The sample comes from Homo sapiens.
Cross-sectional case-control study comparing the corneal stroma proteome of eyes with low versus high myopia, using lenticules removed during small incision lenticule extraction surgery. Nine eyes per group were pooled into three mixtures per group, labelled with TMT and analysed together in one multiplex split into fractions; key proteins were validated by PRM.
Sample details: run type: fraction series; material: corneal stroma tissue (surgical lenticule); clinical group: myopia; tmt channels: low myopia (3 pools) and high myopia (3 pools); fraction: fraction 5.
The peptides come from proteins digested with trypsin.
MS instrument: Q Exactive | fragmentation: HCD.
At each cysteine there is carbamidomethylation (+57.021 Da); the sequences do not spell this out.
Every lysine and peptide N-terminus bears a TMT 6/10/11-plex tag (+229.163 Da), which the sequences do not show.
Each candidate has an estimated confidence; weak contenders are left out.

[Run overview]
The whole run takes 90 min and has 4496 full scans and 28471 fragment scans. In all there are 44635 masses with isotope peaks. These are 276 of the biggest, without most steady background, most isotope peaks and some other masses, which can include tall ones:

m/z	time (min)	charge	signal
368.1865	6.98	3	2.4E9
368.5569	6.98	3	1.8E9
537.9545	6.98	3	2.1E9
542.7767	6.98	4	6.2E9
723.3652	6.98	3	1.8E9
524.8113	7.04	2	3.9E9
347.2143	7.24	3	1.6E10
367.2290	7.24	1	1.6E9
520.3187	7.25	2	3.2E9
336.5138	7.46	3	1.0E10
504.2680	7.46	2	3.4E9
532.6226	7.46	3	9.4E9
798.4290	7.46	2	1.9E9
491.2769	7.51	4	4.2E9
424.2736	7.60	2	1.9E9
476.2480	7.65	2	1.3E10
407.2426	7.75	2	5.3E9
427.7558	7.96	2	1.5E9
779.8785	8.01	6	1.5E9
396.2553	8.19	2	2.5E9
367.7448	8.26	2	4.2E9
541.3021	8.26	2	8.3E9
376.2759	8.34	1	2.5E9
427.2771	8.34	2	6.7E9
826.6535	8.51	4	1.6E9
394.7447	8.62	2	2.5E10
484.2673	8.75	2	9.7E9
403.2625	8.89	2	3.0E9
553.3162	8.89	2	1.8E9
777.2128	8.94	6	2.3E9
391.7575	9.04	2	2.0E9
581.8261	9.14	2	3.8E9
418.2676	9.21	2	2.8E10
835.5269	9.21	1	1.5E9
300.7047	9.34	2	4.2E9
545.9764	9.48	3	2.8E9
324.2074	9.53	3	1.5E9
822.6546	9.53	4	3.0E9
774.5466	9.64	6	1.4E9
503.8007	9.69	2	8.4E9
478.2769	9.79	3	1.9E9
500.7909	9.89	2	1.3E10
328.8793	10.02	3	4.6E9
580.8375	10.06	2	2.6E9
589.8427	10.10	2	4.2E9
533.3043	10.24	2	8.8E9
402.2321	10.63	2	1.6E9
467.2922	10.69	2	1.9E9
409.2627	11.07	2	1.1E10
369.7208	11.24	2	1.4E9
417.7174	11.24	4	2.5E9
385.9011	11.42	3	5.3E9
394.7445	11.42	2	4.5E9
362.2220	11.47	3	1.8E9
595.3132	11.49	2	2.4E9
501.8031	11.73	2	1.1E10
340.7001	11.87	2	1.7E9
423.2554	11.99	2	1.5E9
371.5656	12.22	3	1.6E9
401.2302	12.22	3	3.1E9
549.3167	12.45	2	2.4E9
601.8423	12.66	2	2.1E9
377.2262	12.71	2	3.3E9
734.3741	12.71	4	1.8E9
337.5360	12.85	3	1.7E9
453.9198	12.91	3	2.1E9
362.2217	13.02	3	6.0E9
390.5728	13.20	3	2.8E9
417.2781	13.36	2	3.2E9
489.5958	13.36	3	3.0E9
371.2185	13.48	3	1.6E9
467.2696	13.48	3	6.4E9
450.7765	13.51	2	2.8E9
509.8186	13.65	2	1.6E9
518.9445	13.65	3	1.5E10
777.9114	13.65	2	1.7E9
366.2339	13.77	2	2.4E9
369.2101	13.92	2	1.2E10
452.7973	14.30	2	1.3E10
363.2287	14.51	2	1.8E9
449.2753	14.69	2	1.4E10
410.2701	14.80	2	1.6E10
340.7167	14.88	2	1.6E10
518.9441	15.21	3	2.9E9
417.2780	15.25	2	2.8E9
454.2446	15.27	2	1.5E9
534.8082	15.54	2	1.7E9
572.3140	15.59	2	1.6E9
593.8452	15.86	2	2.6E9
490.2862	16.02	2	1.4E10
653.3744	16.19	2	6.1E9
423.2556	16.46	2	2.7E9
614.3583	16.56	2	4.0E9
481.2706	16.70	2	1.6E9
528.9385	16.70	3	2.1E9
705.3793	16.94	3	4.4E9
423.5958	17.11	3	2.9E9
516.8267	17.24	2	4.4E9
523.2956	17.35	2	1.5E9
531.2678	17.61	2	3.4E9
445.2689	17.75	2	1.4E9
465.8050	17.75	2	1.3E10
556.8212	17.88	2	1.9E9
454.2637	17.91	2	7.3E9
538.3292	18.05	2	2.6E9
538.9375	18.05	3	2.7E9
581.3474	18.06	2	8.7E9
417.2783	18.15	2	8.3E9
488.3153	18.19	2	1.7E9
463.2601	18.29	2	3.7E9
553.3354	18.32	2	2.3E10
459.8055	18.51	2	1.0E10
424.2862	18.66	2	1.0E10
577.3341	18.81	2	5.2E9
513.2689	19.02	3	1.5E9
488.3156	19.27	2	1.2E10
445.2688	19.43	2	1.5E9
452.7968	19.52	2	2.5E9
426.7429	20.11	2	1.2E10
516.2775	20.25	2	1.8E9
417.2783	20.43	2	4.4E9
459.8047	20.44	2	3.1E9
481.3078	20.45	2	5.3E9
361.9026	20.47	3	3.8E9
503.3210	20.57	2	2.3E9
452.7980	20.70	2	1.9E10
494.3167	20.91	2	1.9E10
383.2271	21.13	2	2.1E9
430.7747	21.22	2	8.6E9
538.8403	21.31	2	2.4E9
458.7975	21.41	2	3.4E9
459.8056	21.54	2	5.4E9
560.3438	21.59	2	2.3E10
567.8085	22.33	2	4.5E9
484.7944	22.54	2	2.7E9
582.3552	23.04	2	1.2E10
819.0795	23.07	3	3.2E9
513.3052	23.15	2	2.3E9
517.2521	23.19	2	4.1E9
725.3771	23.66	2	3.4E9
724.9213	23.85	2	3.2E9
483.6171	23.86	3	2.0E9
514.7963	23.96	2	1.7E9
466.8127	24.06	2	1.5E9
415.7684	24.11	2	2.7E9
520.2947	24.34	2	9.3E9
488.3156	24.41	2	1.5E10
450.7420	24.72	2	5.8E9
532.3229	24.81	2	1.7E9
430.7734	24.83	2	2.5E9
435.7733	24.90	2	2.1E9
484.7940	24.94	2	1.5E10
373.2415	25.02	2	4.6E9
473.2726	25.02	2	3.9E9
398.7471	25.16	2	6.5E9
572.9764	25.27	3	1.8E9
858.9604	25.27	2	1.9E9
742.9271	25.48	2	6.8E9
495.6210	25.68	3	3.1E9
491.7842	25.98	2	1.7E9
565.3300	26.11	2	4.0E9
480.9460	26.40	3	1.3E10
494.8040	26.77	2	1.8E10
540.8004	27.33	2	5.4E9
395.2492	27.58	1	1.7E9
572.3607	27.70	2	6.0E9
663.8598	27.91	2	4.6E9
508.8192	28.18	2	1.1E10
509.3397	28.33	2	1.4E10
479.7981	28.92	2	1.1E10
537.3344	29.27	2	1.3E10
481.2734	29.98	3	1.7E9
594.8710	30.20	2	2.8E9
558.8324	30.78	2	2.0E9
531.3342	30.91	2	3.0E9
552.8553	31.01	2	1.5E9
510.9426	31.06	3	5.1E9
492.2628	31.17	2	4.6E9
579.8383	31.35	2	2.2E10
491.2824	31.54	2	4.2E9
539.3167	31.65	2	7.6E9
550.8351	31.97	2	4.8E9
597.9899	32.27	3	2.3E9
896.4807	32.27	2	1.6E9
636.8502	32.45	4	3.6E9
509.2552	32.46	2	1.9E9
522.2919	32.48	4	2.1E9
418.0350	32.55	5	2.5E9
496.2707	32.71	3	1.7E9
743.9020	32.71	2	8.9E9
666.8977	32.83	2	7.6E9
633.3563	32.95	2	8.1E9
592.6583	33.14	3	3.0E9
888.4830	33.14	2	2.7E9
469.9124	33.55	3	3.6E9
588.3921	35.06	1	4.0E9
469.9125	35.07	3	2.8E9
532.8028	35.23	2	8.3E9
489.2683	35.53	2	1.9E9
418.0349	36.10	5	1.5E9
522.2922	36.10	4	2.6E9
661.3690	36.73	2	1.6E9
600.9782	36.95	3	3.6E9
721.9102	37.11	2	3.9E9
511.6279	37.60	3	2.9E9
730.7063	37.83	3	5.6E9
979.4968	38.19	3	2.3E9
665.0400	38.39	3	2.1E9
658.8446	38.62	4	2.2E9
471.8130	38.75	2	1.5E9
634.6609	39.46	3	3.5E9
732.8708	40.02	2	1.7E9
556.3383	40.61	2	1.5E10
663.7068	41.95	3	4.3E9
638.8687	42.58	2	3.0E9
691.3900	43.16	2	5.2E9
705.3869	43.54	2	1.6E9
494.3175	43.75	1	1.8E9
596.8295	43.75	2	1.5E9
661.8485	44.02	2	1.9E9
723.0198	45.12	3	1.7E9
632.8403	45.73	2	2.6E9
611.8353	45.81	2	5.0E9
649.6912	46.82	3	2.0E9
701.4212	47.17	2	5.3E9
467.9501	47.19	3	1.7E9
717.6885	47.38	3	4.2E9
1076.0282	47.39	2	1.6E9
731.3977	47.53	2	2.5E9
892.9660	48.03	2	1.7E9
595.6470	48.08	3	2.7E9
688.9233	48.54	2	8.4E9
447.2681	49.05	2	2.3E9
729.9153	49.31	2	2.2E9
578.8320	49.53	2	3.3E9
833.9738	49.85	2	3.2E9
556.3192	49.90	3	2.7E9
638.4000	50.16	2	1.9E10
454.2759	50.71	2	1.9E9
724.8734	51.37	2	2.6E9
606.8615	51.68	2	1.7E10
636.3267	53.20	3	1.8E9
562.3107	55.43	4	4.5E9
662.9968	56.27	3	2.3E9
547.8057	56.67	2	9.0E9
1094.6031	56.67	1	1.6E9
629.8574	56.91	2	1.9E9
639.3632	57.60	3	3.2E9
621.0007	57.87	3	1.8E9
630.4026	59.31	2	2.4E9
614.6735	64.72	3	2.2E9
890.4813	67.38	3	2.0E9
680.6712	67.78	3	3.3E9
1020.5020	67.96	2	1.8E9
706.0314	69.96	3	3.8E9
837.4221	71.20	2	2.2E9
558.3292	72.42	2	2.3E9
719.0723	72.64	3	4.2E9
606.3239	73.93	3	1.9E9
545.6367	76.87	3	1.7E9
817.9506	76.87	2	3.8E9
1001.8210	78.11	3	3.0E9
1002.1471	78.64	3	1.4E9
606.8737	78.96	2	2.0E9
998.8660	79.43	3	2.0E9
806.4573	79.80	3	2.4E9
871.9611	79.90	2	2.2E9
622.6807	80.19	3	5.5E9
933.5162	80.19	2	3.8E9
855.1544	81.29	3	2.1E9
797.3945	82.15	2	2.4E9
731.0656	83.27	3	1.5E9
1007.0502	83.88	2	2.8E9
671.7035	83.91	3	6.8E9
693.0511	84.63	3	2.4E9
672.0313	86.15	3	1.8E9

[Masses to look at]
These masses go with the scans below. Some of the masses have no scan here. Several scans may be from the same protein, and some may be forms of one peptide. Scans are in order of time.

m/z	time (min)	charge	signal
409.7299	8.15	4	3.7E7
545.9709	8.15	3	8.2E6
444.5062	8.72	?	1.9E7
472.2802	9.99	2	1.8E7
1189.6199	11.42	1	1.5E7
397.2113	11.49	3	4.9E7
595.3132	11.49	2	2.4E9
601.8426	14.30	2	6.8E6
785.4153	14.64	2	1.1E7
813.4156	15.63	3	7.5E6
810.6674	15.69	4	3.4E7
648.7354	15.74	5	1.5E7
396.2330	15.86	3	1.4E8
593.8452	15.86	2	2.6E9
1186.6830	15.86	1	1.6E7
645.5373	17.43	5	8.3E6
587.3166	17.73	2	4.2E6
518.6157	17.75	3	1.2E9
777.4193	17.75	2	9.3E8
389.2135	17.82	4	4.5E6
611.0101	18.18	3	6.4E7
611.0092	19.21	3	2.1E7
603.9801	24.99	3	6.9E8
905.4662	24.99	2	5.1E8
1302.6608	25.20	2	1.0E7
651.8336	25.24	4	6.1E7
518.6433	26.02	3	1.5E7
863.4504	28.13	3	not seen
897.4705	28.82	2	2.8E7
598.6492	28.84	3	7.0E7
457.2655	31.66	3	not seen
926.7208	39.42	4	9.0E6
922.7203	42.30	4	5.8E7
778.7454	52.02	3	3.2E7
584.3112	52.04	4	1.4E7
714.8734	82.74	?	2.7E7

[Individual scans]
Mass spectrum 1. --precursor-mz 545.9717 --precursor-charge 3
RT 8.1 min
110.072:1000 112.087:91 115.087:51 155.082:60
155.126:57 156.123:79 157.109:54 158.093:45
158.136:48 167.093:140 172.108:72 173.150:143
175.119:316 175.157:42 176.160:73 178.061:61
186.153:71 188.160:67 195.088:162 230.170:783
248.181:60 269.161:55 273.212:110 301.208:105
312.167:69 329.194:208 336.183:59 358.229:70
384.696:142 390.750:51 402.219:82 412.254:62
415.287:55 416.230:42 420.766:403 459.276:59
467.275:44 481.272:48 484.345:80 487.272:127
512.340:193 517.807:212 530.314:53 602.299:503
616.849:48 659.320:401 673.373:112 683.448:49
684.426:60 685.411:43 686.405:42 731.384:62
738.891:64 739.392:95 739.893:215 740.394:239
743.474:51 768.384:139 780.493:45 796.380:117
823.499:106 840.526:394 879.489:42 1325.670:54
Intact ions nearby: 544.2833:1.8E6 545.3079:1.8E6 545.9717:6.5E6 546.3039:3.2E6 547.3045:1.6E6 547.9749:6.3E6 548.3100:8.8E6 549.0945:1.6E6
Ions assigned:
175.119: y1 +R
329.194: y3 +PG
743.474: y5 +GK
840.526: y6 +P
420.766: y6++
517.807: y8++ +GH
301.208: b1 +A
358.229: b2 +G
487.272: b3 +E
602.299: b4 +D
659.320: b5 +G
796.380: b6 +H
157.109: y1-H2O
158.093: y1-NH3
312.167: y3-NH3
823.499: y6-NH3
412.254: y6-NH3++
273.212: a1
459.276: a3
768.384: a6
155.082: int. PG
167.093: int. GH-CO
195.088: int. GH
415.287: int. GK
512.340: int. PGK
110.072: immonium H
112.087: immonium R-NH3
230.170: whole tag
Putative IDs:
1) AGEDGHPGKPGR 99%
Protein: Collagen alpha-2(I) chain (COL1A2, P08123)

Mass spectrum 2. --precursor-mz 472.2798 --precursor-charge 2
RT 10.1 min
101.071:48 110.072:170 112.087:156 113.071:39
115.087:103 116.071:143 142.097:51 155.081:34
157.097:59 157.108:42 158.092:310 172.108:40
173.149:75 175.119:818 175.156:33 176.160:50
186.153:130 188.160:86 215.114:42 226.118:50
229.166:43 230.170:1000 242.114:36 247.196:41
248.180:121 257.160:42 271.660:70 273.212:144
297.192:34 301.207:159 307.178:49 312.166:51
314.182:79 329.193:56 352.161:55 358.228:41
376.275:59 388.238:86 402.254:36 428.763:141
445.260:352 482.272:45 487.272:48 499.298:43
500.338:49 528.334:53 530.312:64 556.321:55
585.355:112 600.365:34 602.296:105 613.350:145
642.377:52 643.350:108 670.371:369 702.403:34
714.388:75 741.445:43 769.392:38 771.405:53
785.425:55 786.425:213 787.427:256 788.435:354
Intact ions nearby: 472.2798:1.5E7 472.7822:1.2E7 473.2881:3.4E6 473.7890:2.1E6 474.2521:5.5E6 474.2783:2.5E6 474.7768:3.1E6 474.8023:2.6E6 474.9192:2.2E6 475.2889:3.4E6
Ions assigned:
175.119: y1 +R
499.298: y5
556.321: y6 +G
643.350: y7 +S
301.207: b1 +A
388.238: b2 +S
445.260: b3 +G
613.350: b5 +PA
670.371: b6 +G
157.108: y1-H2O
158.092: y1-NH3
257.160: y2-NH3
314.182: y3-NH3
482.272: y5-NH3
273.212: a1
585.355: a5
642.377: a6
226.118: int. GPA
242.114: int. SGP
112.087: immonium R-NH3
230.170: whole tag
Putative IDs:
1) ASGPAGVR 99%
Protein: Collagen alpha-2(I) chain (COL1A2, P08123)

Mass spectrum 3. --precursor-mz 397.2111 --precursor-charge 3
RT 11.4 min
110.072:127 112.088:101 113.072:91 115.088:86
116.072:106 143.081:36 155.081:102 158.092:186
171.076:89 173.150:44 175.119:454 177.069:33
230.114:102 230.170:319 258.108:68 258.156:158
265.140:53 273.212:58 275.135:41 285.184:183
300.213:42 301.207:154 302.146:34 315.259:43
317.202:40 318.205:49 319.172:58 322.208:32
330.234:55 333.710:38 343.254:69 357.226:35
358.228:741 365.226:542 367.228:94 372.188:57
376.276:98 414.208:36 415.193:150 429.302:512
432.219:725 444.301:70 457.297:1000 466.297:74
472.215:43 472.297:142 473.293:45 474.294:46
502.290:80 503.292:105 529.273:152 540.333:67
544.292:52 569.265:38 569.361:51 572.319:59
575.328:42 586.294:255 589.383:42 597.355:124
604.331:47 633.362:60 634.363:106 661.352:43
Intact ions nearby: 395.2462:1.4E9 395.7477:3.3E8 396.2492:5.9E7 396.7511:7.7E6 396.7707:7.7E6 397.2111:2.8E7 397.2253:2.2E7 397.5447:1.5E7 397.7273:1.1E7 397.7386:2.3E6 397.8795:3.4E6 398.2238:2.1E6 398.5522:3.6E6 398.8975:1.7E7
Ions assigned:
175.119: y1 +R
319.172: y3 +GS
432.219: y4 +P[+15.9949]
529.273: y5 +P
265.140: y5++
586.294: y6 +G
301.207: b1 +A
358.228: b2 +G
457.297: b3 +V
604.331: b4 +M[+15.9949]
661.352: b5 +G
158.092: y1-NH3
302.146: y3-NH3
414.208: y4-H2O
415.193: y4-NH3
569.265: y6-NH3
540.333: b4-CH4SO
597.355: b5-CH4SO
273.212: a1
330.234: a2
429.302: a3
633.362: a5
143.081: int. P[+15.9949]G-CO
155.081: int. GP
171.076: int. P[+15.9949]G
258.108: int. P[+15.9949]GS
112.088: immonium R-NH3
230.170: whole tag
Putative IDs:
1) AGVM[+15.9949]GPP[+15.9949]GSR 90%
Protein: Collagen alpha-2(I) chain (COL1A2, P08123)

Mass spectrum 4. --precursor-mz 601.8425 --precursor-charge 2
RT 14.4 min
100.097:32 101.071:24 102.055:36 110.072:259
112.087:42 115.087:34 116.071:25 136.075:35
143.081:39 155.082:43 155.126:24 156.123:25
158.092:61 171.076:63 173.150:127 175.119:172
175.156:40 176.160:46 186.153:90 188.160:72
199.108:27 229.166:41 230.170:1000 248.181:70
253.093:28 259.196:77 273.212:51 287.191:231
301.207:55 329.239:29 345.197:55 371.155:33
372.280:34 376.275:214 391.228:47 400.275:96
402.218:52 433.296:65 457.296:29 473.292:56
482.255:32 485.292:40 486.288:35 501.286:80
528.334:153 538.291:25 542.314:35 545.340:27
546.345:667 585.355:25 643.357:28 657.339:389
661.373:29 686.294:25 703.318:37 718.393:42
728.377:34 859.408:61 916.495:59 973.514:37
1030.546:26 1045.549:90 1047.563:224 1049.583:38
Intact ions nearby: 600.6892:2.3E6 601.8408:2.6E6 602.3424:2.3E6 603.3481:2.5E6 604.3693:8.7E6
Ions assigned:
376.275: y1 +K
433.296: y2 +G
546.345: y3 +P[+15.9949]
661.373: y4 +D
718.393: y5 +G
916.495: y7 +PT
287.191: b1 +G
485.292: b3 +PT
542.314: b4 +G
657.339: b5 +D
528.334: y3-H2O
643.357: y4-H2O
259.196: a1
457.296: a3
371.155: int. PTGD
230.170: whole tag
Putative IDs:
1) GPTGDP[+15.9949]GK 90%
Protein: Collagen alpha-2(I) chain (COL1A2, P08123)

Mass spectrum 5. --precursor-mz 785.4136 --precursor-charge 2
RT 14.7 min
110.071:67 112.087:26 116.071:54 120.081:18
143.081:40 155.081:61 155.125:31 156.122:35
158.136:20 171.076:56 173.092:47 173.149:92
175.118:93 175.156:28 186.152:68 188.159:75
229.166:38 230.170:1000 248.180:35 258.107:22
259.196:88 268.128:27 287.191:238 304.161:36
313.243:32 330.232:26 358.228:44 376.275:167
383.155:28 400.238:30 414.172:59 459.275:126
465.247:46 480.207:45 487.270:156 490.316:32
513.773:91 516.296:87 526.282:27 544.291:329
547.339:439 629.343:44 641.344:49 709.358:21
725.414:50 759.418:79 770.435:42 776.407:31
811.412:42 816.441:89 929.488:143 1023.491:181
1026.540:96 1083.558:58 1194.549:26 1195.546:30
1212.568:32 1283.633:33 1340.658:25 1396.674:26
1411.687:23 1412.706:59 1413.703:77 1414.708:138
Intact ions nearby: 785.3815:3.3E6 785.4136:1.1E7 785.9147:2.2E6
Ions assigned:
376.275: y1 +K
490.316: y2 +N
547.339: y3 +G
759.418: y5 +PD
816.441: y6 +G
929.488: y7 +P[+15.9949]
465.247: y7++
1026.540: y8 +P
513.773: y8++
1083.558: y9 +G
1283.633: y11 +P[+15.9949]S
287.191: b1 +G
400.238: b2 +P[+15.9949]
487.270: b3 +S
544.291: b4 +G
641.344: b5 +P
811.412: b7 +P[+15.9949]G
1023.491: b9 +PD
1194.549: b11 +GN
526.282: b4-H2O
259.196: a1
459.275: a3
516.296: a4
776.407: precursor-H2O++
143.081: int. P[+15.9949]G-CO
155.081: int. GP
171.076: int. P[+15.9949]G
258.107: int. P[+15.9949]SG
268.128: int. GPP[+15.9949]
383.155: int. P[+15.9949]GPD
480.207: int. PP[+15.9949]GPD
230.170: whole tag
1195.546: b11 isotope
Putative IDs:
1) GP[+15.9949]SGPP[+15.9949]GPDGNK 90%
Protein: Collagen alpha-2(I) chain (COL1A2, P08123)

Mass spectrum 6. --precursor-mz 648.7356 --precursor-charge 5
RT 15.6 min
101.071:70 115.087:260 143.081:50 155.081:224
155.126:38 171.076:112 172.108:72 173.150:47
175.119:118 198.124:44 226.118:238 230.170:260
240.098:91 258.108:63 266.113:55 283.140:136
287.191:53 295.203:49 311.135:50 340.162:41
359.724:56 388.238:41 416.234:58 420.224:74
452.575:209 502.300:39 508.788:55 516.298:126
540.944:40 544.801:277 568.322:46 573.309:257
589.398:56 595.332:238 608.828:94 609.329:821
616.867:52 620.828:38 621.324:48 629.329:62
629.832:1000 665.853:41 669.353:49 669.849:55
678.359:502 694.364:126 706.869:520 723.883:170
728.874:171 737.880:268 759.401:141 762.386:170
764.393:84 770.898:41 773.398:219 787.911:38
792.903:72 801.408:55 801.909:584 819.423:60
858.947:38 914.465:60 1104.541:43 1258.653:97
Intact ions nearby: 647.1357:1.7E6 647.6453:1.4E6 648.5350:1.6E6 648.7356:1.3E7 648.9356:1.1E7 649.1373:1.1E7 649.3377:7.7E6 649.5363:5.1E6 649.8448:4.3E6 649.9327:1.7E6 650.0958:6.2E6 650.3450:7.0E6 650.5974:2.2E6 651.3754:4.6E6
Ions assigned:
175.119: y1 +R
589.398: y3 +GK
295.203: y3++
359.724: y4++ +E
573.309: y9++
1258.653: y10 +P[+15.9949]
629.832: y10++
420.224: y10+++
678.359: y11++ +P
452.575: y11+++
706.869: y12++ +G
770.898: y13++ +Q
819.423: y14++ +P
287.191: b1 +G
416.234: b2 +E
516.298: b6++
609.329: b8++ +GE
665.853: b9++ +P[+15.9949]
694.364: b10++ +G
737.880: b11++ +S
773.398: b12++ +A
801.909: b13++ +G
914.465: b15++ +PQ
620.828: y10-H2O++
621.324: y10-NH3++
669.353: y11-H2O++
669.849: y11-NH3++
762.386: y13-NH3++
728.874: b11-H2O++
764.393: b12-H2O++
792.903: b13-H2O++
388.238: a2
143.081: int. P[+15.9949]G-CO
155.081: int. GP
171.076: int. P[+15.9949]G
198.124: int. PQ-CO
226.118: int. PQ
240.098: int. P[+15.9949]GS-H2O
258.108: int. P[+15.9949]GS
283.140: int. GPQ
340.162: int. GPQG
101.071: immonium Q
230.170: whole tag
Putative IDs:
1) GESGNKGEP[+15.9949]GSAGPQGPP[+15.9949]GPSGEEGKR 90%
Protein: Collagen alpha-2(I) chain (COL1A2, P08123)

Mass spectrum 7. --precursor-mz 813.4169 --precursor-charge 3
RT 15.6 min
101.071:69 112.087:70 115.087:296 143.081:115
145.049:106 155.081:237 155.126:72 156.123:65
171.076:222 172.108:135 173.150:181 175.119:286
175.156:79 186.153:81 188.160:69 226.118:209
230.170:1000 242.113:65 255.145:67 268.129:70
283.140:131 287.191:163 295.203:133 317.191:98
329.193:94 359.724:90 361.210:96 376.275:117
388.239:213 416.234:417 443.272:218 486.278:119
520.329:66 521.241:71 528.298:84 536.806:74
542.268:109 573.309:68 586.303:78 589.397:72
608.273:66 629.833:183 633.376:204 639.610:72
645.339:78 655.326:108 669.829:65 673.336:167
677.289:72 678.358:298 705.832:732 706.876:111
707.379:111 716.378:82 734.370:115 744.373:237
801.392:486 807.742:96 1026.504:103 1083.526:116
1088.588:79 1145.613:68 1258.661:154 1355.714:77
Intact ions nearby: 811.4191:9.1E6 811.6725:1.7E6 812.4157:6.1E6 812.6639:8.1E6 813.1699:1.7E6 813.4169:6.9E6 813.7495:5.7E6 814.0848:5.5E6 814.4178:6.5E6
Against scan 6, this peptide measures about 801.41 Da lighter. Shared peaks include that scan's y3, y3++, y4++, y9++, y10, y10++, y11++ and y12++.
Ions assigned:
175.119: y1 +R
589.397: y3 +GK
295.203: y3++
359.724: y4++ +E
1088.588: y8
1145.613: y9 +G
573.309: y9++
1258.661: y10 +P[+15.9949]
629.833: y10++
1355.714: y11 +P
678.358: y11++
706.876: y12++ +G
287.191: b1 +G
416.234: b2 +E
586.303: b4 +P[+15.9949]G
673.336: b5 +S
744.373: b6 +A
801.392: b7 +G
1026.504: b9 +PQ
1083.526: b10 +G
655.326: b5-H2O
388.239: a2
645.339: a5
716.378: a6
807.742: precursor-NH3+++
226.118: int. AGP
242.113: int. GPS
268.129: int. GPP[+15.9949]
283.140: int. GPQ
101.071: immonium Q
112.087: immonium R-NH3
230.170: whole tag
707.379: y12++ isotope
Putative IDs:
1) GEP[+15.9949]GSAGPQGPP[+15.9949]GPSGEEGKR 75%
2) something unlisted 25%
Protein: Collagen alpha-2(I) chain (COL1A2, P08123), if the peptide is right

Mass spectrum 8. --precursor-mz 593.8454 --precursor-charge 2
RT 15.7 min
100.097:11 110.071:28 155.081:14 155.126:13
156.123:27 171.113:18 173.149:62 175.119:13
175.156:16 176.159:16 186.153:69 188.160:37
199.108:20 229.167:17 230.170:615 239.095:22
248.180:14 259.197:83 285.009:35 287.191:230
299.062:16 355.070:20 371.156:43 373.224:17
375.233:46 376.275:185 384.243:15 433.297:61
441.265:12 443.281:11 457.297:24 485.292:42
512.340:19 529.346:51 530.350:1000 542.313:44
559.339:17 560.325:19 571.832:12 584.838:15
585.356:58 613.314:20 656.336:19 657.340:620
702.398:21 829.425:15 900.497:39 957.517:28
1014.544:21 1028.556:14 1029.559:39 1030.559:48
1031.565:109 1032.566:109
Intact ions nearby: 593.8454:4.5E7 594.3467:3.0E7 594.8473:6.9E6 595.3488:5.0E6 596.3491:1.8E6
Compared with scan 4, this peptide measures about 15.99 Da lighter. Shared peaks include that scan's b1, b3, b4, b5, y1 and y2. Shifted by that mass: scan 4's y3 to 530.350, y5 to 702.398, y7 to 900.497.
Ions assigned:
376.275: y1 +K
433.297: y2 +G
530.350: y3 +P
702.398: y5 +GD
900.497: y7 +PT
287.191: b1 +G
384.243: b2 +P
485.292: b3 +T
542.313: b4 +G
657.340: b5 +D
512.340: y3-H2O
259.197: a1
457.297: a3
584.838: precursor-H2O++
155.081: int. PG
171.113: int. PT-CO
199.108: int. PT
371.156: int. PTGD
230.170: whole tag
Putative IDs:
1) GPTGDPGK 99%
Protein: Collagen alpha-2(I) chain (COL1A2, P08123)

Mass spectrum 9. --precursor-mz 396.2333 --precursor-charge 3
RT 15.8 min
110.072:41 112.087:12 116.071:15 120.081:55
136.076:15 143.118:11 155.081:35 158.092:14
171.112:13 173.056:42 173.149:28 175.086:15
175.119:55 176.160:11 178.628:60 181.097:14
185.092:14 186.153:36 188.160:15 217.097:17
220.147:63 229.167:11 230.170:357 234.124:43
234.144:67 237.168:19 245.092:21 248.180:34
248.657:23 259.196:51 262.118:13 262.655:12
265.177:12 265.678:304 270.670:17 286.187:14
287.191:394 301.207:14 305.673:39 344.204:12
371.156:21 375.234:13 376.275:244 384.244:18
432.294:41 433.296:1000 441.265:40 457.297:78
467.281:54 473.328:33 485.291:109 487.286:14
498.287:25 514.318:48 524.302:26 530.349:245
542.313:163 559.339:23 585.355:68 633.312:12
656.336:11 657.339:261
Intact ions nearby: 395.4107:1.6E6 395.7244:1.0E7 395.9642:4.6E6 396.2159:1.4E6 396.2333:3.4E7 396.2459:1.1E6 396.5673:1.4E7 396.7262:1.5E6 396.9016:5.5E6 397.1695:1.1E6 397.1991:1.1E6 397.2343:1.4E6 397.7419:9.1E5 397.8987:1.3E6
Same neutral mass as scan 8, at another charge and at about the same time. The peaks in common include scan 8's b1, b2, b3, b4, b5, y1, y2 and y3.
Ions assigned:
376.275: y1 +K
433.296: y2 +G
530.349: y3 +P
265.678: y3++
287.191: b1 +G
384.244: b2 +P
485.291: b3 +T
542.313: b4 +G
657.339: b5 +D
467.281: b3-H2O
524.302: b4-H2O
259.196: a1
457.297: a3
514.318: a4
155.081: int. PG
173.056: int. GD
371.156: int. PTGD
230.170: whole tag
Putative IDs:
1) GPTGDPGK 99%
Protein: Collagen alpha-2(I) chain (COL1A2, P08123)

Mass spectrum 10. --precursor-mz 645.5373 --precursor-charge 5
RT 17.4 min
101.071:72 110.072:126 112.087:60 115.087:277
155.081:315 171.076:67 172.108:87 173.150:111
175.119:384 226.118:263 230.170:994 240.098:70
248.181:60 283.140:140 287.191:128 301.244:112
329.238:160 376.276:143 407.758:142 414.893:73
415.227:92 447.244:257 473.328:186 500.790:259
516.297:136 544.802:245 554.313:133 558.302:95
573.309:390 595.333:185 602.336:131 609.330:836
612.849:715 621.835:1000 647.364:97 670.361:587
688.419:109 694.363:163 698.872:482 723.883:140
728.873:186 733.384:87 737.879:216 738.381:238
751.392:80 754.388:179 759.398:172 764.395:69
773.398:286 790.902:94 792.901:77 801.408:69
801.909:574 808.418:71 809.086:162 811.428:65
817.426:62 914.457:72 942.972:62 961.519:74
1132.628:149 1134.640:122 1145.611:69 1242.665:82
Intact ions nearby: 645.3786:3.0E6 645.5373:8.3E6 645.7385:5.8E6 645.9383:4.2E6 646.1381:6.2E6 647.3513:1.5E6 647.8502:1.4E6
Against scan 6, the neutral mass is about 15.99 Da lighter. The peaks in common include that scan's b8++, b10++, b11++, b12++, b13++, b15++, y1 and y9++. Shifted by that mass, divided by the ion's charge: that scan's y10 to 1242.665, y10++ to 621.835, y10+++ to 414.893, y11++ to 670.361, y11+++ to 447.244.
Ions assigned:
175.119: y1 +R
1145.611: y9
573.309: y9++
1242.665: y10 +P
621.835: y10++
414.893: y10+++
670.361: y11++ +P
447.244: y11+++
698.872: y12++ +G
811.428: y14++ +PQ
287.191: b1 +G
516.297: b6++
544.802: b7++ +G
609.330: b8++ +E
694.363: b10++ +P[+15.9949]G
737.879: b11++ +S
773.398: b12++ +A
801.909: b13++ +G
914.457: b15++ +PQ
942.972: b16++ +G
754.388: y13-NH3++
728.873: b11-H2O++
764.395: b12-H2O++
792.901: b13-H2O++
155.081: int. GP
171.076: int. P[+15.9949]G
226.118: int. PQ
283.140: int. GPQ
101.071: immonium Q
112.087: immonium R-NH3
230.170: whole tag
415.227: y10+++ isotope
738.381: b11++ isotope
Putative IDs:
1) GESGNKGEP[+15.9949]GSAGPQGPPGPSGEEGKR 75%
2) something unlisted 25%
Protein: Collagen alpha-2(I) chain (COL1A2, P08123), if the peptide is right

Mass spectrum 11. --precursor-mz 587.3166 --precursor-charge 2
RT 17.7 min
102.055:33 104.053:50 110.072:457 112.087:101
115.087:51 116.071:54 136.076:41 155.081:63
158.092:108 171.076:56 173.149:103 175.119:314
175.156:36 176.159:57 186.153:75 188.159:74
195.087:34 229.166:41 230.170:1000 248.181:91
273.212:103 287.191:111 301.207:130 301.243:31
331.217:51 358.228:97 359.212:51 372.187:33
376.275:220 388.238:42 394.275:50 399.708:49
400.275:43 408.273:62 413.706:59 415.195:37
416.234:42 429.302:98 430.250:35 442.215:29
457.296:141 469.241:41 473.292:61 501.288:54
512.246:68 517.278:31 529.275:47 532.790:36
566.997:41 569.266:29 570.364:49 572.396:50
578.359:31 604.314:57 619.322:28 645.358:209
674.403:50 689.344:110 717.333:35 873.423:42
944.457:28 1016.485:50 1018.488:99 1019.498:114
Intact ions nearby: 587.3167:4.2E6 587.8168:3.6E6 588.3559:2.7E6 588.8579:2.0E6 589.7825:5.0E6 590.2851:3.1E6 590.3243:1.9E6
Compared with scan 3, this peptide measures about 15.99 Da lighter. Shared peaks include that scan's b1, b2, b3, y1 and y5. Shifted by that mass: that scan's b5 to 645.358.
Ions assigned:
175.119: y1 +R
529.275: y5
717.333: y7 +MG
873.423: y9 +GV
301.207: b1 +A
358.228: b2 +G
457.296: b3 +V
645.358: b5 +MG
158.092: y1-NH3
415.195: y4-NH3
512.246: y5-NH3
569.266: y6-NH3
273.212: a1
429.302: a3
104.053: immonium M
112.087: immonium R-NH3
230.170: whole tag
Putative IDs:
1) AGVMGPP[+15.9949]GSR 60%
2) something unlisted 40%
Protein: Collagen alpha-2(I) chain (COL1A2, P08123), if the peptide is right

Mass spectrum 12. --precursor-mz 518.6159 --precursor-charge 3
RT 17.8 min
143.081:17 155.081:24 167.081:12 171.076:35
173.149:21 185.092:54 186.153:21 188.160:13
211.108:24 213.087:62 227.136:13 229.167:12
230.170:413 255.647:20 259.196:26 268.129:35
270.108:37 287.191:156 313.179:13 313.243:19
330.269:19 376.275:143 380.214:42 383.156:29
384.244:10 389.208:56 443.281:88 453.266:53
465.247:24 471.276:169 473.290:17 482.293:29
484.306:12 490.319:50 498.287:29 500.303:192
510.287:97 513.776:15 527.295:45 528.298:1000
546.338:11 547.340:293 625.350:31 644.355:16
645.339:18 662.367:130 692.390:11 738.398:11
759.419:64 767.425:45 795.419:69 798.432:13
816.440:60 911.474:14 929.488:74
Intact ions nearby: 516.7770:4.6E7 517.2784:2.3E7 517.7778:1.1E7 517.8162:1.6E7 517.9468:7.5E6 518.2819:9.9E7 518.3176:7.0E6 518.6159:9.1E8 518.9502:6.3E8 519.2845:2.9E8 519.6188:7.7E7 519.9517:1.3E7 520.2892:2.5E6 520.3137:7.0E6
Against scan 5, the neutral mass is about 15.99 Da lighter. The peaks in common include scan 5's y1, y2, y3, y5, y6, y7, y7++ and y8++. Moved by the same mass: scan 5's b2 to 384.244, b3 to 471.276, b4 to 528.298, b5 to 625.350, b7 to 795.419.
Ions assigned:
376.275: y1 +K
490.319: y2 +N
547.340: y3 +G
662.367: y4 +D
759.419: y5 +P
380.214: y5++
816.440: y6 +G
929.488: y7 +P[+15.9949]
465.247: y7++
513.776: y8++ +P
287.191: b1 +G
384.244: b2 +P
471.276: b3 +S
528.298: b4 +G
625.350: b5 +P
738.398: b6 +P[+15.9949]
795.419: b7 +G
473.290: y2-NH3
644.355: y4-H2O
645.339: y4-NH3
798.432: y6-H2O
911.474: y7-H2O
453.266: b3-H2O
510.287: b4-H2O
259.196: a1
443.281: a3
500.303: a4
767.425: a7
143.081: int. P[+15.9949]G-CO
155.081: int. GP
167.081: int. PS-H2O
171.076: int. P[+15.9949]G
185.092: int. PS
211.108: int. PP[+15.9949]
213.087: int. PD
268.129: int. GPP[+15.9949]
270.108: int. GPD
383.156: int. P[+15.9949]GPD
230.170: whole tag
Putative IDs:
1) GPSGPP[+15.9949]GPDGNK 90%
Protein: Collagen alpha-2(I) chain (COL1A2, P08123)

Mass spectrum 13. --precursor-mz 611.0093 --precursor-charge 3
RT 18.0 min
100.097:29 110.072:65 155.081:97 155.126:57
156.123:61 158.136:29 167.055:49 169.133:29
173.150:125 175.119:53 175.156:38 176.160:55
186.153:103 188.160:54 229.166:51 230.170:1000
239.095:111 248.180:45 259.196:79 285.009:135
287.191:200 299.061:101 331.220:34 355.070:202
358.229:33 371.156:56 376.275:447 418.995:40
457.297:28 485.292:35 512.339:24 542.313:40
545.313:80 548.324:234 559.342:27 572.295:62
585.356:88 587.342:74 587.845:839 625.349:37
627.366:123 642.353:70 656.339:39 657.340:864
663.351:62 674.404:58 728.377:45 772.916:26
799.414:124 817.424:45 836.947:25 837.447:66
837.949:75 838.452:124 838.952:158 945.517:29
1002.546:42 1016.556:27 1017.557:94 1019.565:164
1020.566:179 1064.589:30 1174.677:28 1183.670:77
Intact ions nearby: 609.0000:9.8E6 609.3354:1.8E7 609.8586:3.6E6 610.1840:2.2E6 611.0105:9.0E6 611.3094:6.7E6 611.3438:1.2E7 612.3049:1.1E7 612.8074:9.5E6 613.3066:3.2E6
Relative to scan 9, the neutral mass is about 644.33 Da heavier. Shared peaks include scan 9's b1, b3, b4, b5 and y1. Shifted by that mass, divided by the ion's charge: scan 9's y3 to 1174.677 (y7 here), y3++ to 587.845 (y7++ here).
Ions assigned:
376.275: y1 +K
548.324: y3 +GD
663.351: y4 +N[+0.9840]
1174.677: y7 +PGK
587.845: y7++
772.916: y11++
287.191: b1 +G
485.292: b3 +PT
542.313: b4 +G
657.340: b5 +D
642.353: b9++
728.377: b11++ +GD
259.196: a1
457.297: a3
371.156: int. PTGD
512.339: int. PGK
627.366: int. DPGK
799.414: int. PGKN[+0.9840]GD
230.170: whole tag
Putative IDs:
1) GPTGDPGKN[+0.9840]GDK 99%
Protein: Collagen alpha-2(I) chain (COL1A2, P08123)

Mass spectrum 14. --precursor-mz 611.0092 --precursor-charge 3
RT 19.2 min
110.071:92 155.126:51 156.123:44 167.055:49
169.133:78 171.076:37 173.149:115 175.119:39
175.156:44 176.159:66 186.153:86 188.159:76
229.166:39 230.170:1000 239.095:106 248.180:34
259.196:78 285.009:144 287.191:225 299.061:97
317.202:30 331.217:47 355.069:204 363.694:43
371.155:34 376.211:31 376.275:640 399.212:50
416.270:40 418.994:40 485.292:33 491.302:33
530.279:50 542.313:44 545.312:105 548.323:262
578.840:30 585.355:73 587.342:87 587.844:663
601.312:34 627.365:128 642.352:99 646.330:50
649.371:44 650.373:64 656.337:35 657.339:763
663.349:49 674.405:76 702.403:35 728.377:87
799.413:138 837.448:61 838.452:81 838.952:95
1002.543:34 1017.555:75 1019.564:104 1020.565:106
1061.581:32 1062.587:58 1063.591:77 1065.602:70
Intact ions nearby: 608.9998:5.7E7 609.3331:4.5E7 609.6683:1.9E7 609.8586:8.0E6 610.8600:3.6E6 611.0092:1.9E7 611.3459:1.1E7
Same precursor as scan 13. Recurring here: that scan's b4, b5, b9++, b11++, y1, y3, y4 and y7++.
Ions assigned:
376.275: y1 +K
491.302: y2 +D
548.323: y3 +G
663.349: y4 +N[+0.9840]
587.844: y7++ +PGK
287.191: b1 +G
485.292: b3 +PT
542.313: b4 +G
657.339: b5 +D
642.352: b9++
728.377: b11++ +GD
646.330: y4-NH3
578.840: y7-H2O++
259.196: a1
371.155: int. PTGD
627.365: int. DPGK
799.413: int. PGKN[+0.9840]GD
230.170: whole tag
Putative IDs:
1) GPTGDPGKN[+0.9840]GDK 99%
Protein: Collagen alpha-2(I) chain (COL1A2, P08123)

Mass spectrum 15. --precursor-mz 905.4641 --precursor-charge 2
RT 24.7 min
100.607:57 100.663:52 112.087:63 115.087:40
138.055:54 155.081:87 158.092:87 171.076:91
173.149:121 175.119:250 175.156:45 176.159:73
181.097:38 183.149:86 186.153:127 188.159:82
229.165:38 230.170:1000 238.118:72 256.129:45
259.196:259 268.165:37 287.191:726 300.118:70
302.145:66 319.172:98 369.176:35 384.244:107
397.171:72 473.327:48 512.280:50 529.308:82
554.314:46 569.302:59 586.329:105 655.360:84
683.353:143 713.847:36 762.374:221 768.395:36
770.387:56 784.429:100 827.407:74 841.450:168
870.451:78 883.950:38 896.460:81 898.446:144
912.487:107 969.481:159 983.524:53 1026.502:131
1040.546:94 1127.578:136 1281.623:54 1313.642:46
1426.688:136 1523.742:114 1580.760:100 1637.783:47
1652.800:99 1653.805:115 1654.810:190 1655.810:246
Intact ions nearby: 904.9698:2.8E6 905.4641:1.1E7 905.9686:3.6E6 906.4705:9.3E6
Ions assigned:
175.119: y1 +R
319.172: y3 +GS
529.308: y5 +PI
586.329: y6 +G
784.429: y8 +PT
841.450: y9 +G
912.487: y10 +A
983.524: y11 +A
1040.546: y12 +G
1127.578: y13 +S
1313.642: y15 +GE
1426.688: y16 +P[+15.9949]
713.847: y16++
1523.742: y17 +P
762.374: y17++
287.191: b1 +G
384.244: b2 +P
554.314: b4 +P[+15.9949]G
683.353: b5 +E
770.387: b6 +S
827.407: b7 +G
898.446: b8 +A
969.481: b9 +A
1026.502: b10 +G
1281.623: b13 +PTG
158.092: y1-NH3
302.145: y3-NH3
512.280: y5-NH3
569.302: y6-NH3
259.196: a1
655.360: a5
870.451: a8
896.460: precursor-H2O++
155.081: int. GP
171.076: int. P[+15.9949]G
238.118: int. GPT-H2O
256.129: int. GPT
268.165: int. GPI
300.118: int. P[+15.9949]GE
397.171: int. PP[+15.9949]GE
112.087: immonium R-NH3
230.170: whole tag
Putative IDs:
1) GPP[+15.9949]GESGAAGPTGPIGSR 90%
Protein: Collagen alpha-2(I) chain (COL1A2, P08123)

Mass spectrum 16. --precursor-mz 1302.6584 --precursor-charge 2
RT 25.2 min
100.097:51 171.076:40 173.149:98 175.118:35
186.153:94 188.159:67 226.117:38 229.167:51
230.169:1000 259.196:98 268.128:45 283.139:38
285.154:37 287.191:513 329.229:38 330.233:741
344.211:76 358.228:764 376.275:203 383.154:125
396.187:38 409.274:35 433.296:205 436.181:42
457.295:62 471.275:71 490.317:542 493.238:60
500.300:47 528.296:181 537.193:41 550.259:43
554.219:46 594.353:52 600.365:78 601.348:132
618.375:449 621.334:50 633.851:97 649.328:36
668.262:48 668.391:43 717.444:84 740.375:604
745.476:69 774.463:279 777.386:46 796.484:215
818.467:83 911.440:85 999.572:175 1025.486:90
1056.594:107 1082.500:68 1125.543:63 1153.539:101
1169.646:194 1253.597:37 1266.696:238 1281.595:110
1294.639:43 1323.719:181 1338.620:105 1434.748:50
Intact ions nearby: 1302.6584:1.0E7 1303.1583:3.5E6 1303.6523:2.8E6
Ions assigned:
376.275: y1 +K
433.296: y2 +G
490.317: y3 +G
618.375: y4 +Q
717.444: y5 +V
774.463: y6 +G
999.572: y8 +PQ
1056.594: y9 +G
1169.646: y10 +P[+15.9949]
1266.696: y11 +P
1323.719: y12 +G
287.191: b1 +G
358.228: b2 +A
471.275: b3 +P[+15.9949]
528.296: b4 +G
740.375: b6 +PD
911.440: b8 +GN
1025.486: b9 +N
1082.500: b10 +G
1153.539: b11 +A
1281.595: b12 +Q
1338.620: b13 +G
600.365: y4-H2O
601.348: y4-NH3
1434.748: y13-NH3
259.196: a1
330.233: a2
500.300: a4
1125.543: a11
1253.597: a12
171.076: int. P[+15.9949]G
226.117: int. PQ
268.128: int. P[+15.9949]GP
283.139: int. QGP
285.154: int. QGV
383.154: int. P[+15.9949]GPD
396.187: int. QGPP[+15.9949]
493.238: int. PP[+15.9949]GPQ
550.259: int. PP[+15.9949]GPQG
554.219: int. P[+15.9949]GPDGN
230.169: whole tag
Putative IDs:
1) GAP[+15.9949]GPDGNNGAQGPP[+15.9949]GPQGVQGGK 90%
Protein: Collagen alpha-2(I) chain (COL1A2, P08123)

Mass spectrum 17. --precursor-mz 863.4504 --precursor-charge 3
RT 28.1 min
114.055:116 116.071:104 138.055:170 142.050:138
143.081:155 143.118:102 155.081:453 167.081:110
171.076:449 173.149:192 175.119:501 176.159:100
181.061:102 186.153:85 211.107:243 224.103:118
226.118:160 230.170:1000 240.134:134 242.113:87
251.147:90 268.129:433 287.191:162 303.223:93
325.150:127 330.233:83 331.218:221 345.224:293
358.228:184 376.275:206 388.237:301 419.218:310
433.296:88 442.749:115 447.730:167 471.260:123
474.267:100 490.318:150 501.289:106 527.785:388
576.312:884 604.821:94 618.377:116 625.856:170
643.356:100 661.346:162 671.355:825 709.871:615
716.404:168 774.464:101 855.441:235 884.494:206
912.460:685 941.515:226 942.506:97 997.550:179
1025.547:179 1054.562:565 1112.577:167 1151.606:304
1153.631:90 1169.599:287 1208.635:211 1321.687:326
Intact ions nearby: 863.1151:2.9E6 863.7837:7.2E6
Ions assigned:
376.275: y1 +K
433.296: y2 +G
490.318: y3 +G
618.377: y4 +Q
774.464: y6 +GV
625.856: y11++
287.191: b1 +G
358.228: b2 +A
330.233: a2
230.170: whole tag
Putative IDs:
1) GAP[+15.9949]GPDGNNGAQGPPGPQGVQGGK 30%
2) something unlisted 70%
Protein: Collagen alpha-2(I) chain (COL1A2, P08123), if the peptide is right

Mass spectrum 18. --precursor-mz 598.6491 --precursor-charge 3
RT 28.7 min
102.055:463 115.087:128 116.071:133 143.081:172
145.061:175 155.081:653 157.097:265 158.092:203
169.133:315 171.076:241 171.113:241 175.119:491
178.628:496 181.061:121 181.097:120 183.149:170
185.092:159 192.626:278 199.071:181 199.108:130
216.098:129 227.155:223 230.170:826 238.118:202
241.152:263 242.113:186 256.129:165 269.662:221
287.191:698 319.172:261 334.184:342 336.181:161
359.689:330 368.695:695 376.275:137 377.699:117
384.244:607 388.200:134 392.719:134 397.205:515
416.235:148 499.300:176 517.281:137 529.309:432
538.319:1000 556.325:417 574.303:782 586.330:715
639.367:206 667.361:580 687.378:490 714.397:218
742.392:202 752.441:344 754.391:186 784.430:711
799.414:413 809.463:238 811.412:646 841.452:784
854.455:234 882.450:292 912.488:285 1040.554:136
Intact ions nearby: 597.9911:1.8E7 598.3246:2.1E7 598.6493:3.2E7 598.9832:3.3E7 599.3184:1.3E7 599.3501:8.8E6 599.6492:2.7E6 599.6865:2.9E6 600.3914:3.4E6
Compared with scan 15, this peptide measures about 15.99 Da lighter. Recurring here: scan 15's y1, y3, y5, y6, y8, y9, y10 and y12. Moved by the same mass: scan 15's b4 to 538.319, b5 to 667.361, b6 to 754.391, b7 to 811.412, b8 to 882.450.
Ions assigned:
175.119: y1 +R
319.172: y3 +GS
529.309: y5 +PI
586.330: y6 +G
687.378: y7 +T
784.430: y8 +P
392.719: y8++
841.452: y9 +G
912.488: y10 +A
1040.554: y12 +GA
287.191: b1 +G
384.244: b2 +P
538.319: b4 +PG
667.361: b5 +E
754.391: b6 +S
811.412: b7 +G
882.450: b8 +A
158.092: y1-NH3
639.367: a5
854.455: a8
115.087: int. AA-CO
143.081: int. AA
145.061: int. SG
155.081: int. PG
171.113: int. IG
181.097: int. PT-H2O
199.108: int. PT
216.098: int. SGA
238.118: int. GPT-H2O
256.129: int. GPT
102.055: immonium E
230.170: whole tag
Putative IDs:
1) GPPGESGAAGPTGPIGSR 99%
Protein: Collagen alpha-2(I) chain (COL1A2, P08123)

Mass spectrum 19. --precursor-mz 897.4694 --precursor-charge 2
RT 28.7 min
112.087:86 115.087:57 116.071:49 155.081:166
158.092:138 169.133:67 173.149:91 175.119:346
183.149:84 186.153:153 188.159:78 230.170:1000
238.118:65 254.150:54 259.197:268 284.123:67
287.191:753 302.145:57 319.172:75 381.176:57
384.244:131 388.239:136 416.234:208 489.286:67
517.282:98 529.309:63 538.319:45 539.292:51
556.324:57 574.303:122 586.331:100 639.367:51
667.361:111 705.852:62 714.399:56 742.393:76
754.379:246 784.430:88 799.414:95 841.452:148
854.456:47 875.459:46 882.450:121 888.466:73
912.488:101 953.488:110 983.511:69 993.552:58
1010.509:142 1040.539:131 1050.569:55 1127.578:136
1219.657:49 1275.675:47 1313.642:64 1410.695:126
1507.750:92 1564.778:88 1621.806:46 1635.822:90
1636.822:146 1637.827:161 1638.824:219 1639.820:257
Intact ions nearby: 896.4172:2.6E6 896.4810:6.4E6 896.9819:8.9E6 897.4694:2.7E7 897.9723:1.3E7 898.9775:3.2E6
The same neutral mass as scan 18, at another charge and at about the same time. The peaks in common include scan 18's y1, y3, y5, y6, y8, y9, y10 and y12.
Ions assigned:
175.119: y1 +R
319.172: y3 +GS
529.309: y5 +PI
586.331: y6 +G
784.430: y8 +PT
841.452: y9 +G
912.488: y10 +A
1040.539: y12 +GA
1127.578: y13 +S
1313.642: y15 +GE
1410.695: y16 +P
705.852: y16++
1507.750: y17 +P
287.191: b1 +G
384.244: b2 +P
538.319: b4 +PG
667.361: b5 +E
882.450: b8 +SGA
953.488: b9 +A
1010.509: b10 +G
158.092: y1-NH3
302.145: y3-NH3
259.197: a1
639.367: a5
854.456: a8
888.466: precursor-H2O++
155.081: int. PG
284.123: int. PGE
381.176: int. PPGE
112.087: immonium R-NH3
230.170: whole tag
Putative IDs:
1) GPPGESGAAGPTGPIGSR 99%
Protein: Collagen alpha-2(I) chain (COL1A2, P08123)

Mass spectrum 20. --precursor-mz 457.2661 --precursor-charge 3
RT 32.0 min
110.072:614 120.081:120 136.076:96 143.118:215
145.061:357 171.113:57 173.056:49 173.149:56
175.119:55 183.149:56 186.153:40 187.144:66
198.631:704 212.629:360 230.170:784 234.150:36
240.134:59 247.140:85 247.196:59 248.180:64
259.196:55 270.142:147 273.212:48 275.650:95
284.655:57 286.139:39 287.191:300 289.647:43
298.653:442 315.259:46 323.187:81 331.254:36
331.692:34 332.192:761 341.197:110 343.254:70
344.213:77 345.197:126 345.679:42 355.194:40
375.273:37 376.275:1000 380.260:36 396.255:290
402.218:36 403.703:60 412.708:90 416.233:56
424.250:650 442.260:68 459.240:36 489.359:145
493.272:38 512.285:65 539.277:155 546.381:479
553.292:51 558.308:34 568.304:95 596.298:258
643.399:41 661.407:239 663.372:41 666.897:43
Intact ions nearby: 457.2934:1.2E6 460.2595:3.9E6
Ions assigned:
376.275: y1 +K
489.359: y2 +L
546.381: y3 +G
661.407: y4 +D
287.191: b1 +G
424.250: b2 +H
212.629: b2++
539.277: b3 +N[+0.9840]
270.142: b3++
596.298: b4 +G
298.653: b4++
355.194: b5++ +L
412.708: b6++ +D
643.399: y4-H2O
289.647: b4-H2O++
403.703: b6-H2O++
259.196: a1
396.255: a2
568.304: a4
143.118: int. GL-CO
145.061: int. N[+0.9840]G-CO
171.113: int. GL
173.056: int. N[+0.9840]G
286.139: int. N[+0.9840]GL
110.072: immonium H
230.170: whole tag
Putative IDs:
1) GHN[+0.9840]GLDGLK 99%
Protein: Collagen alpha-2(I) chain (COL1A2, P08123)

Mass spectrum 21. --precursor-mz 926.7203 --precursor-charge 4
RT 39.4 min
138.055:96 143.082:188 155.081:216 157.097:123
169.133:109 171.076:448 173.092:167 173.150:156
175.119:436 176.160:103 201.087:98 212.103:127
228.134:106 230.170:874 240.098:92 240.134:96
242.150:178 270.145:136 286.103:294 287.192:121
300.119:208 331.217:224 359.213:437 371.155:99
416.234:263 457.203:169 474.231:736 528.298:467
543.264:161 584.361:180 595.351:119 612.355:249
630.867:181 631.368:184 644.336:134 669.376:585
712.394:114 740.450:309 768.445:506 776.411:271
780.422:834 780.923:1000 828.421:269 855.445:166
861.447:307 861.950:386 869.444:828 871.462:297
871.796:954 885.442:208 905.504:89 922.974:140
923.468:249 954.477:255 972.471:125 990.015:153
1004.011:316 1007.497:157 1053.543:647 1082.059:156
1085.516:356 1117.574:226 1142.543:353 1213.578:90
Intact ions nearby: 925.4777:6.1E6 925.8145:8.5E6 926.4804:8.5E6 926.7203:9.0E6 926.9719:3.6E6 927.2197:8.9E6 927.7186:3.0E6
Ions assigned:
175.119: y1 +R
474.231: y4 +P[+15.9949]GE
644.336: y6 +GL
828.421: y8 +PS
885.442: y9 +G
972.471: y10 +S
1085.516: y11 +P[+15.9949]
543.264: y11++
1142.543: y12 +G
1213.578: y13 +A
287.192: b1 +G
528.298: b4 +PSG
776.411: b12++
869.444: b14++ +GE
954.477: b16++ +P[+15.9949]G
1004.011: b17++ +V
1053.543: b18++ +V
1082.059: b19++ +G
1117.574: b20++ +A
457.203: y4-NH3
228.134: int. VGA
270.145: int. P[+15.9949]GV
300.119: int. GEP[+15.9949]
371.155: int. SGP[+15.9949]P[+15.9949]
230.170: whole tag
Putative IDs:
1) GPSGP[+15.9949]P[+15.9949]GPDGNKGEP[+15.9949]GVVGAVGTAGP[+15.9949]SGPSGLP[+15.9949]GER 30%
2) GPSGPP[+15.9949]GP[+15.9949]DGNKGEP[+15.9949]GVVGAVGTAGP[+15.9949]SGPSGLP[+15.9949]GER 30%
3) something unlisted 40%
Protein: Collagen alpha-2(I) chain (COL1A2, P08123), if the peptide is right

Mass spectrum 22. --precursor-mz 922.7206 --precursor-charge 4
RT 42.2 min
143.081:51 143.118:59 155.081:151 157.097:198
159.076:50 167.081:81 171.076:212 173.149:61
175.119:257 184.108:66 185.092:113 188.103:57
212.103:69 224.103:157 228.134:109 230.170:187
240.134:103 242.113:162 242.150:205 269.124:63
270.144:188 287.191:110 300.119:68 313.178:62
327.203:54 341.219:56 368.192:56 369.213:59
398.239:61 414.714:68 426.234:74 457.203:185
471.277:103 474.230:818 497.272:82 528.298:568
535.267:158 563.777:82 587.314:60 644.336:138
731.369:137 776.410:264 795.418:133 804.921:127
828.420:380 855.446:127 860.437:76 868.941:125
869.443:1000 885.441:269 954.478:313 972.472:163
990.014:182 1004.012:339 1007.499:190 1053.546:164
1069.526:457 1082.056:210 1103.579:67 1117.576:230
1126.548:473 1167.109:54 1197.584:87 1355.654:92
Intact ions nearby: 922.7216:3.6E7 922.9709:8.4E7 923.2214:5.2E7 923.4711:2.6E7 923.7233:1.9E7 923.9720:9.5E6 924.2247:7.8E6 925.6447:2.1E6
Compared with scan 12, the neutral mass is about 2134.03 Da heavier. The peaks in common include scan 12's b1, b3, b4 and b7.
Ions assigned:
175.119: y1 +R
474.230: y4 +P[+15.9949]GE
587.314: y5 +L
644.336: y6 +G
731.369: y7 +S
828.420: y8 +P
414.714: y8++
885.441: y9 +G
972.472: y10 +S
1069.526: y11 +P
535.267: y11++
1126.548: y12 +G
563.777: y12++
1197.584: y13 +A
1355.654: y15 +GT
287.191: b1 +G
471.277: b3 +PS
528.298: b4 +G
795.418: b7 +PP[+15.9949]G
776.410: b12++
804.921: b13++ +G
869.443: b14++ +E
954.478: b16++ +P[+15.9949]G
1004.012: b17++ +V
1053.546: b18++ +V
1082.056: b19++ +G
1117.576: b20++ +A
1167.109: b21++ +V
457.203: y4-NH3
860.437: b14-H2O++
143.081: int. P[+15.9949]G-CO
155.081: int. GP
157.097: int. GV
159.076: int. GT
167.081: int. PS-H2O
171.076: int. P[+15.9949]G
185.092: int. PS
224.103: int. PSG-H2O
228.134: int. VGA
242.113: int. PSG
270.144: int. P[+15.9949]GV
300.119: int. GEP[+15.9949]
327.203: int. VVGA
369.213: int. P[+15.9949]GVV
426.234: int. P[+15.9949]GVVG
497.272: int. P[+15.9949]GVVGA
230.170: whole tag
Putative IDs:
1) GPSGPP[+15.9949]GP[+15.9949]DGNKGEP[+15.9949]GVVGAVGTAGPSGPSGLP[+15.9949]GER 70%
2) something unlisted 30%
Protein: Collagen alpha-2(I) chain (COL1A2, P08123), if the peptide is right

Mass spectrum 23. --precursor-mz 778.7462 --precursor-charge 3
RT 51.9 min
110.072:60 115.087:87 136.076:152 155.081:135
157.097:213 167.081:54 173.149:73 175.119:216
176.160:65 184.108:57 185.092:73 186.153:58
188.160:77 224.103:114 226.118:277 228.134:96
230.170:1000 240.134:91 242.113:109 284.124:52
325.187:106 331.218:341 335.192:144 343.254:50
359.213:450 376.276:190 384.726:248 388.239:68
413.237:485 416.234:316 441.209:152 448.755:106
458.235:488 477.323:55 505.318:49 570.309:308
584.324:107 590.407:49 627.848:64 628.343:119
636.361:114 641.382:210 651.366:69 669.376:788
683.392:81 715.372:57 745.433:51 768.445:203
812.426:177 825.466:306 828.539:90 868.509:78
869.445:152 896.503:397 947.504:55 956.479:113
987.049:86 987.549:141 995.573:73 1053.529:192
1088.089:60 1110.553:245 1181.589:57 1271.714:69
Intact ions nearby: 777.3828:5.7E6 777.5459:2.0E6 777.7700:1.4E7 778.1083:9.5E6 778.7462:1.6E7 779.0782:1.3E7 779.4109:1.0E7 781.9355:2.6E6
Ions assigned:
175.119: y1 +R
458.235: y4 +PGE
628.343: y6 +GL
715.372: y7 +S
812.426: y8 +P
869.445: y9 +G
956.479: y10 +S
1053.529: y11 +P
1110.553: y12 +G
1181.589: y13 +A
416.234: b2 +GE
570.309: b4 +PG
669.376: b5 +V
768.445: b6 +V
825.466: b7 +G
896.503: b8 +A
995.573: b9 +V
441.209: y4-NH3
651.366: b5-H2O
388.239: a2
641.382: a5
868.509: a8
155.081: int. PG
157.097: int. GV
167.081: int. PS-H2O
185.092: int. PS
224.103: int. GPS-H2O
226.118: int. AGP
228.134: int. VGA
242.113: int. GPS
284.124: int. EPG
325.187: int. GLPG
230.170: whole tag
Putative IDs:
1) GEPGVVGAVGTAGPSGPSGLPGER 98%
Protein: Collagen alpha-2(I) chain (COL1A2, P08123)

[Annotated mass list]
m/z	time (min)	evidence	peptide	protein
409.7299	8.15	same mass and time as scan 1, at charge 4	AGEDGHPGKPGR	COL1A2
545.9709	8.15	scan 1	AGEDGHPGKPGR	COL1A2
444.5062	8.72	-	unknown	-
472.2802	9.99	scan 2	ASGPAGVR	COL1A2
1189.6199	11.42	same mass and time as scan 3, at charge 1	AGVM[+15.9949]GPP[+15.9949]GSR	COL1A2
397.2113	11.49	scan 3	AGVM[+15.9949]GPP[+15.9949]GSR	COL1A2
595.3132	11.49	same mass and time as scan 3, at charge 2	AGVM[+15.9949]GPP[+15.9949]GSR	COL1A2
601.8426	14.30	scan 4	GPTGDP[+15.9949]GK	COL1A2
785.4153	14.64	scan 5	GP[+15.9949]SGPP[+15.9949]GPDGNK	COL1A2
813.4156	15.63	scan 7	GEP[+15.9949]GSAGPQGPP[+15.9949]GPSGEEGKR (uncertain)	COL1A2, if the peptide is right
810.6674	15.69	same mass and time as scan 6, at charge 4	GESGNKGEP[+15.9949]GSAGPQGPP[+15.9949]GPSGEEGKR	COL1A2
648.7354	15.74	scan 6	GESGNKGEP[+15.9949]GSAGPQGPP[+15.9949]GPSGEEGKR	COL1A2
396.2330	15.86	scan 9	GPTGDPGK	COL1A2
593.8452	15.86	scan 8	GPTGDPGK	COL1A2
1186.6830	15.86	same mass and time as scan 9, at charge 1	GPTGDPGK	COL1A2
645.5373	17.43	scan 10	GESGNKGEP[+15.9949]GSAGPQGPPGPSGEEGKR (uncertain)	COL1A2, if the peptide is right
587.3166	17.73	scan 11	AGVMGPP[+15.9949]GSR (uncertain)	COL1A2, if the peptide is right
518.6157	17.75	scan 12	GPSGPP[+15.9949]GPDGNK	COL1A2
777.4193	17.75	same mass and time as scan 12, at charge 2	GPSGPP[+15.9949]GPDGNK	COL1A2
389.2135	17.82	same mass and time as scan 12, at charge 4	GPSGPP[+15.9949]GPDGNK	COL1A2
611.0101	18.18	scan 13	GPTGDPGKN[+0.9840]GDK	COL1A2
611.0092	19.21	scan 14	GPTGDPGKN[+0.9840]GDK	COL1A2
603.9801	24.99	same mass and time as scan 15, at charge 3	GPP[+15.9949]GESGAAGPTGPIGSR	COL1A2
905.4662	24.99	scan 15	GPP[+15.9949]GESGAAGPTGPIGSR	COL1A2
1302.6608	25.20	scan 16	GAP[+15.9949]GPDGNNGAQGPP[+15.9949]GPQGVQGGK	COL1A2
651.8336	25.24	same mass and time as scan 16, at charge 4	GAP[+15.9949]GPDGNNGAQGPP[+15.9949]GPQGVQGGK	COL1A2
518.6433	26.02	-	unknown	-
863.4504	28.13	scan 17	GAP[+15.9949]GPDGNNGAQGPPGPQGVQGGK (only a guess)	COL1A2, if the peptide is right
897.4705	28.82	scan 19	GPPGESGAAGPTGPIGSR	COL1A2
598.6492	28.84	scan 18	GPPGESGAAGPTGPIGSR	COL1A2
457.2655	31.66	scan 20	GHN[+0.9840]GLDGLK	COL1A2
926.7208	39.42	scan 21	GPSGP[+15.9949]P[+15.9949]GPDGNKGEP[+15.9949]GVVGAVGTAGP[+15.9949]SGPSGLP[+15.9949]GER (only a guess)	COL1A2, if the peptide is right
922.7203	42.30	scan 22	GPSGPP[+15.9949]GP[+15.9949]DGNKGEP[+15.9949]GVVGAVGTAGPSGPSGLP[+15.9949]GER (uncertain)	COL1A2, if the peptide is right
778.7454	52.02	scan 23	GEPGVVGAVGTAGPSGPSGLPGER	COL1A2
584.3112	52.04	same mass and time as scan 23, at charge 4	GEPGVVGAVGTAGPSGPSGLPGER	COL1A2
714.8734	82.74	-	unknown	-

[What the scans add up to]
- Scans 1, 2, 3, 4, 5, 6, 8, 9, 12, 13, 14, 15, 16, 18, 19, 20 and 23: 11 peptides of Collagen alpha-2(I) chain (COL1A2, P08123). These scans cover residues 141-152, 181-189, 355-381, 414-423, 425-432, 499-510, 520-543 and 592-645 of its 1366 residues. Scans 7, 10, 11, 17, 21 and 22 may belong here too.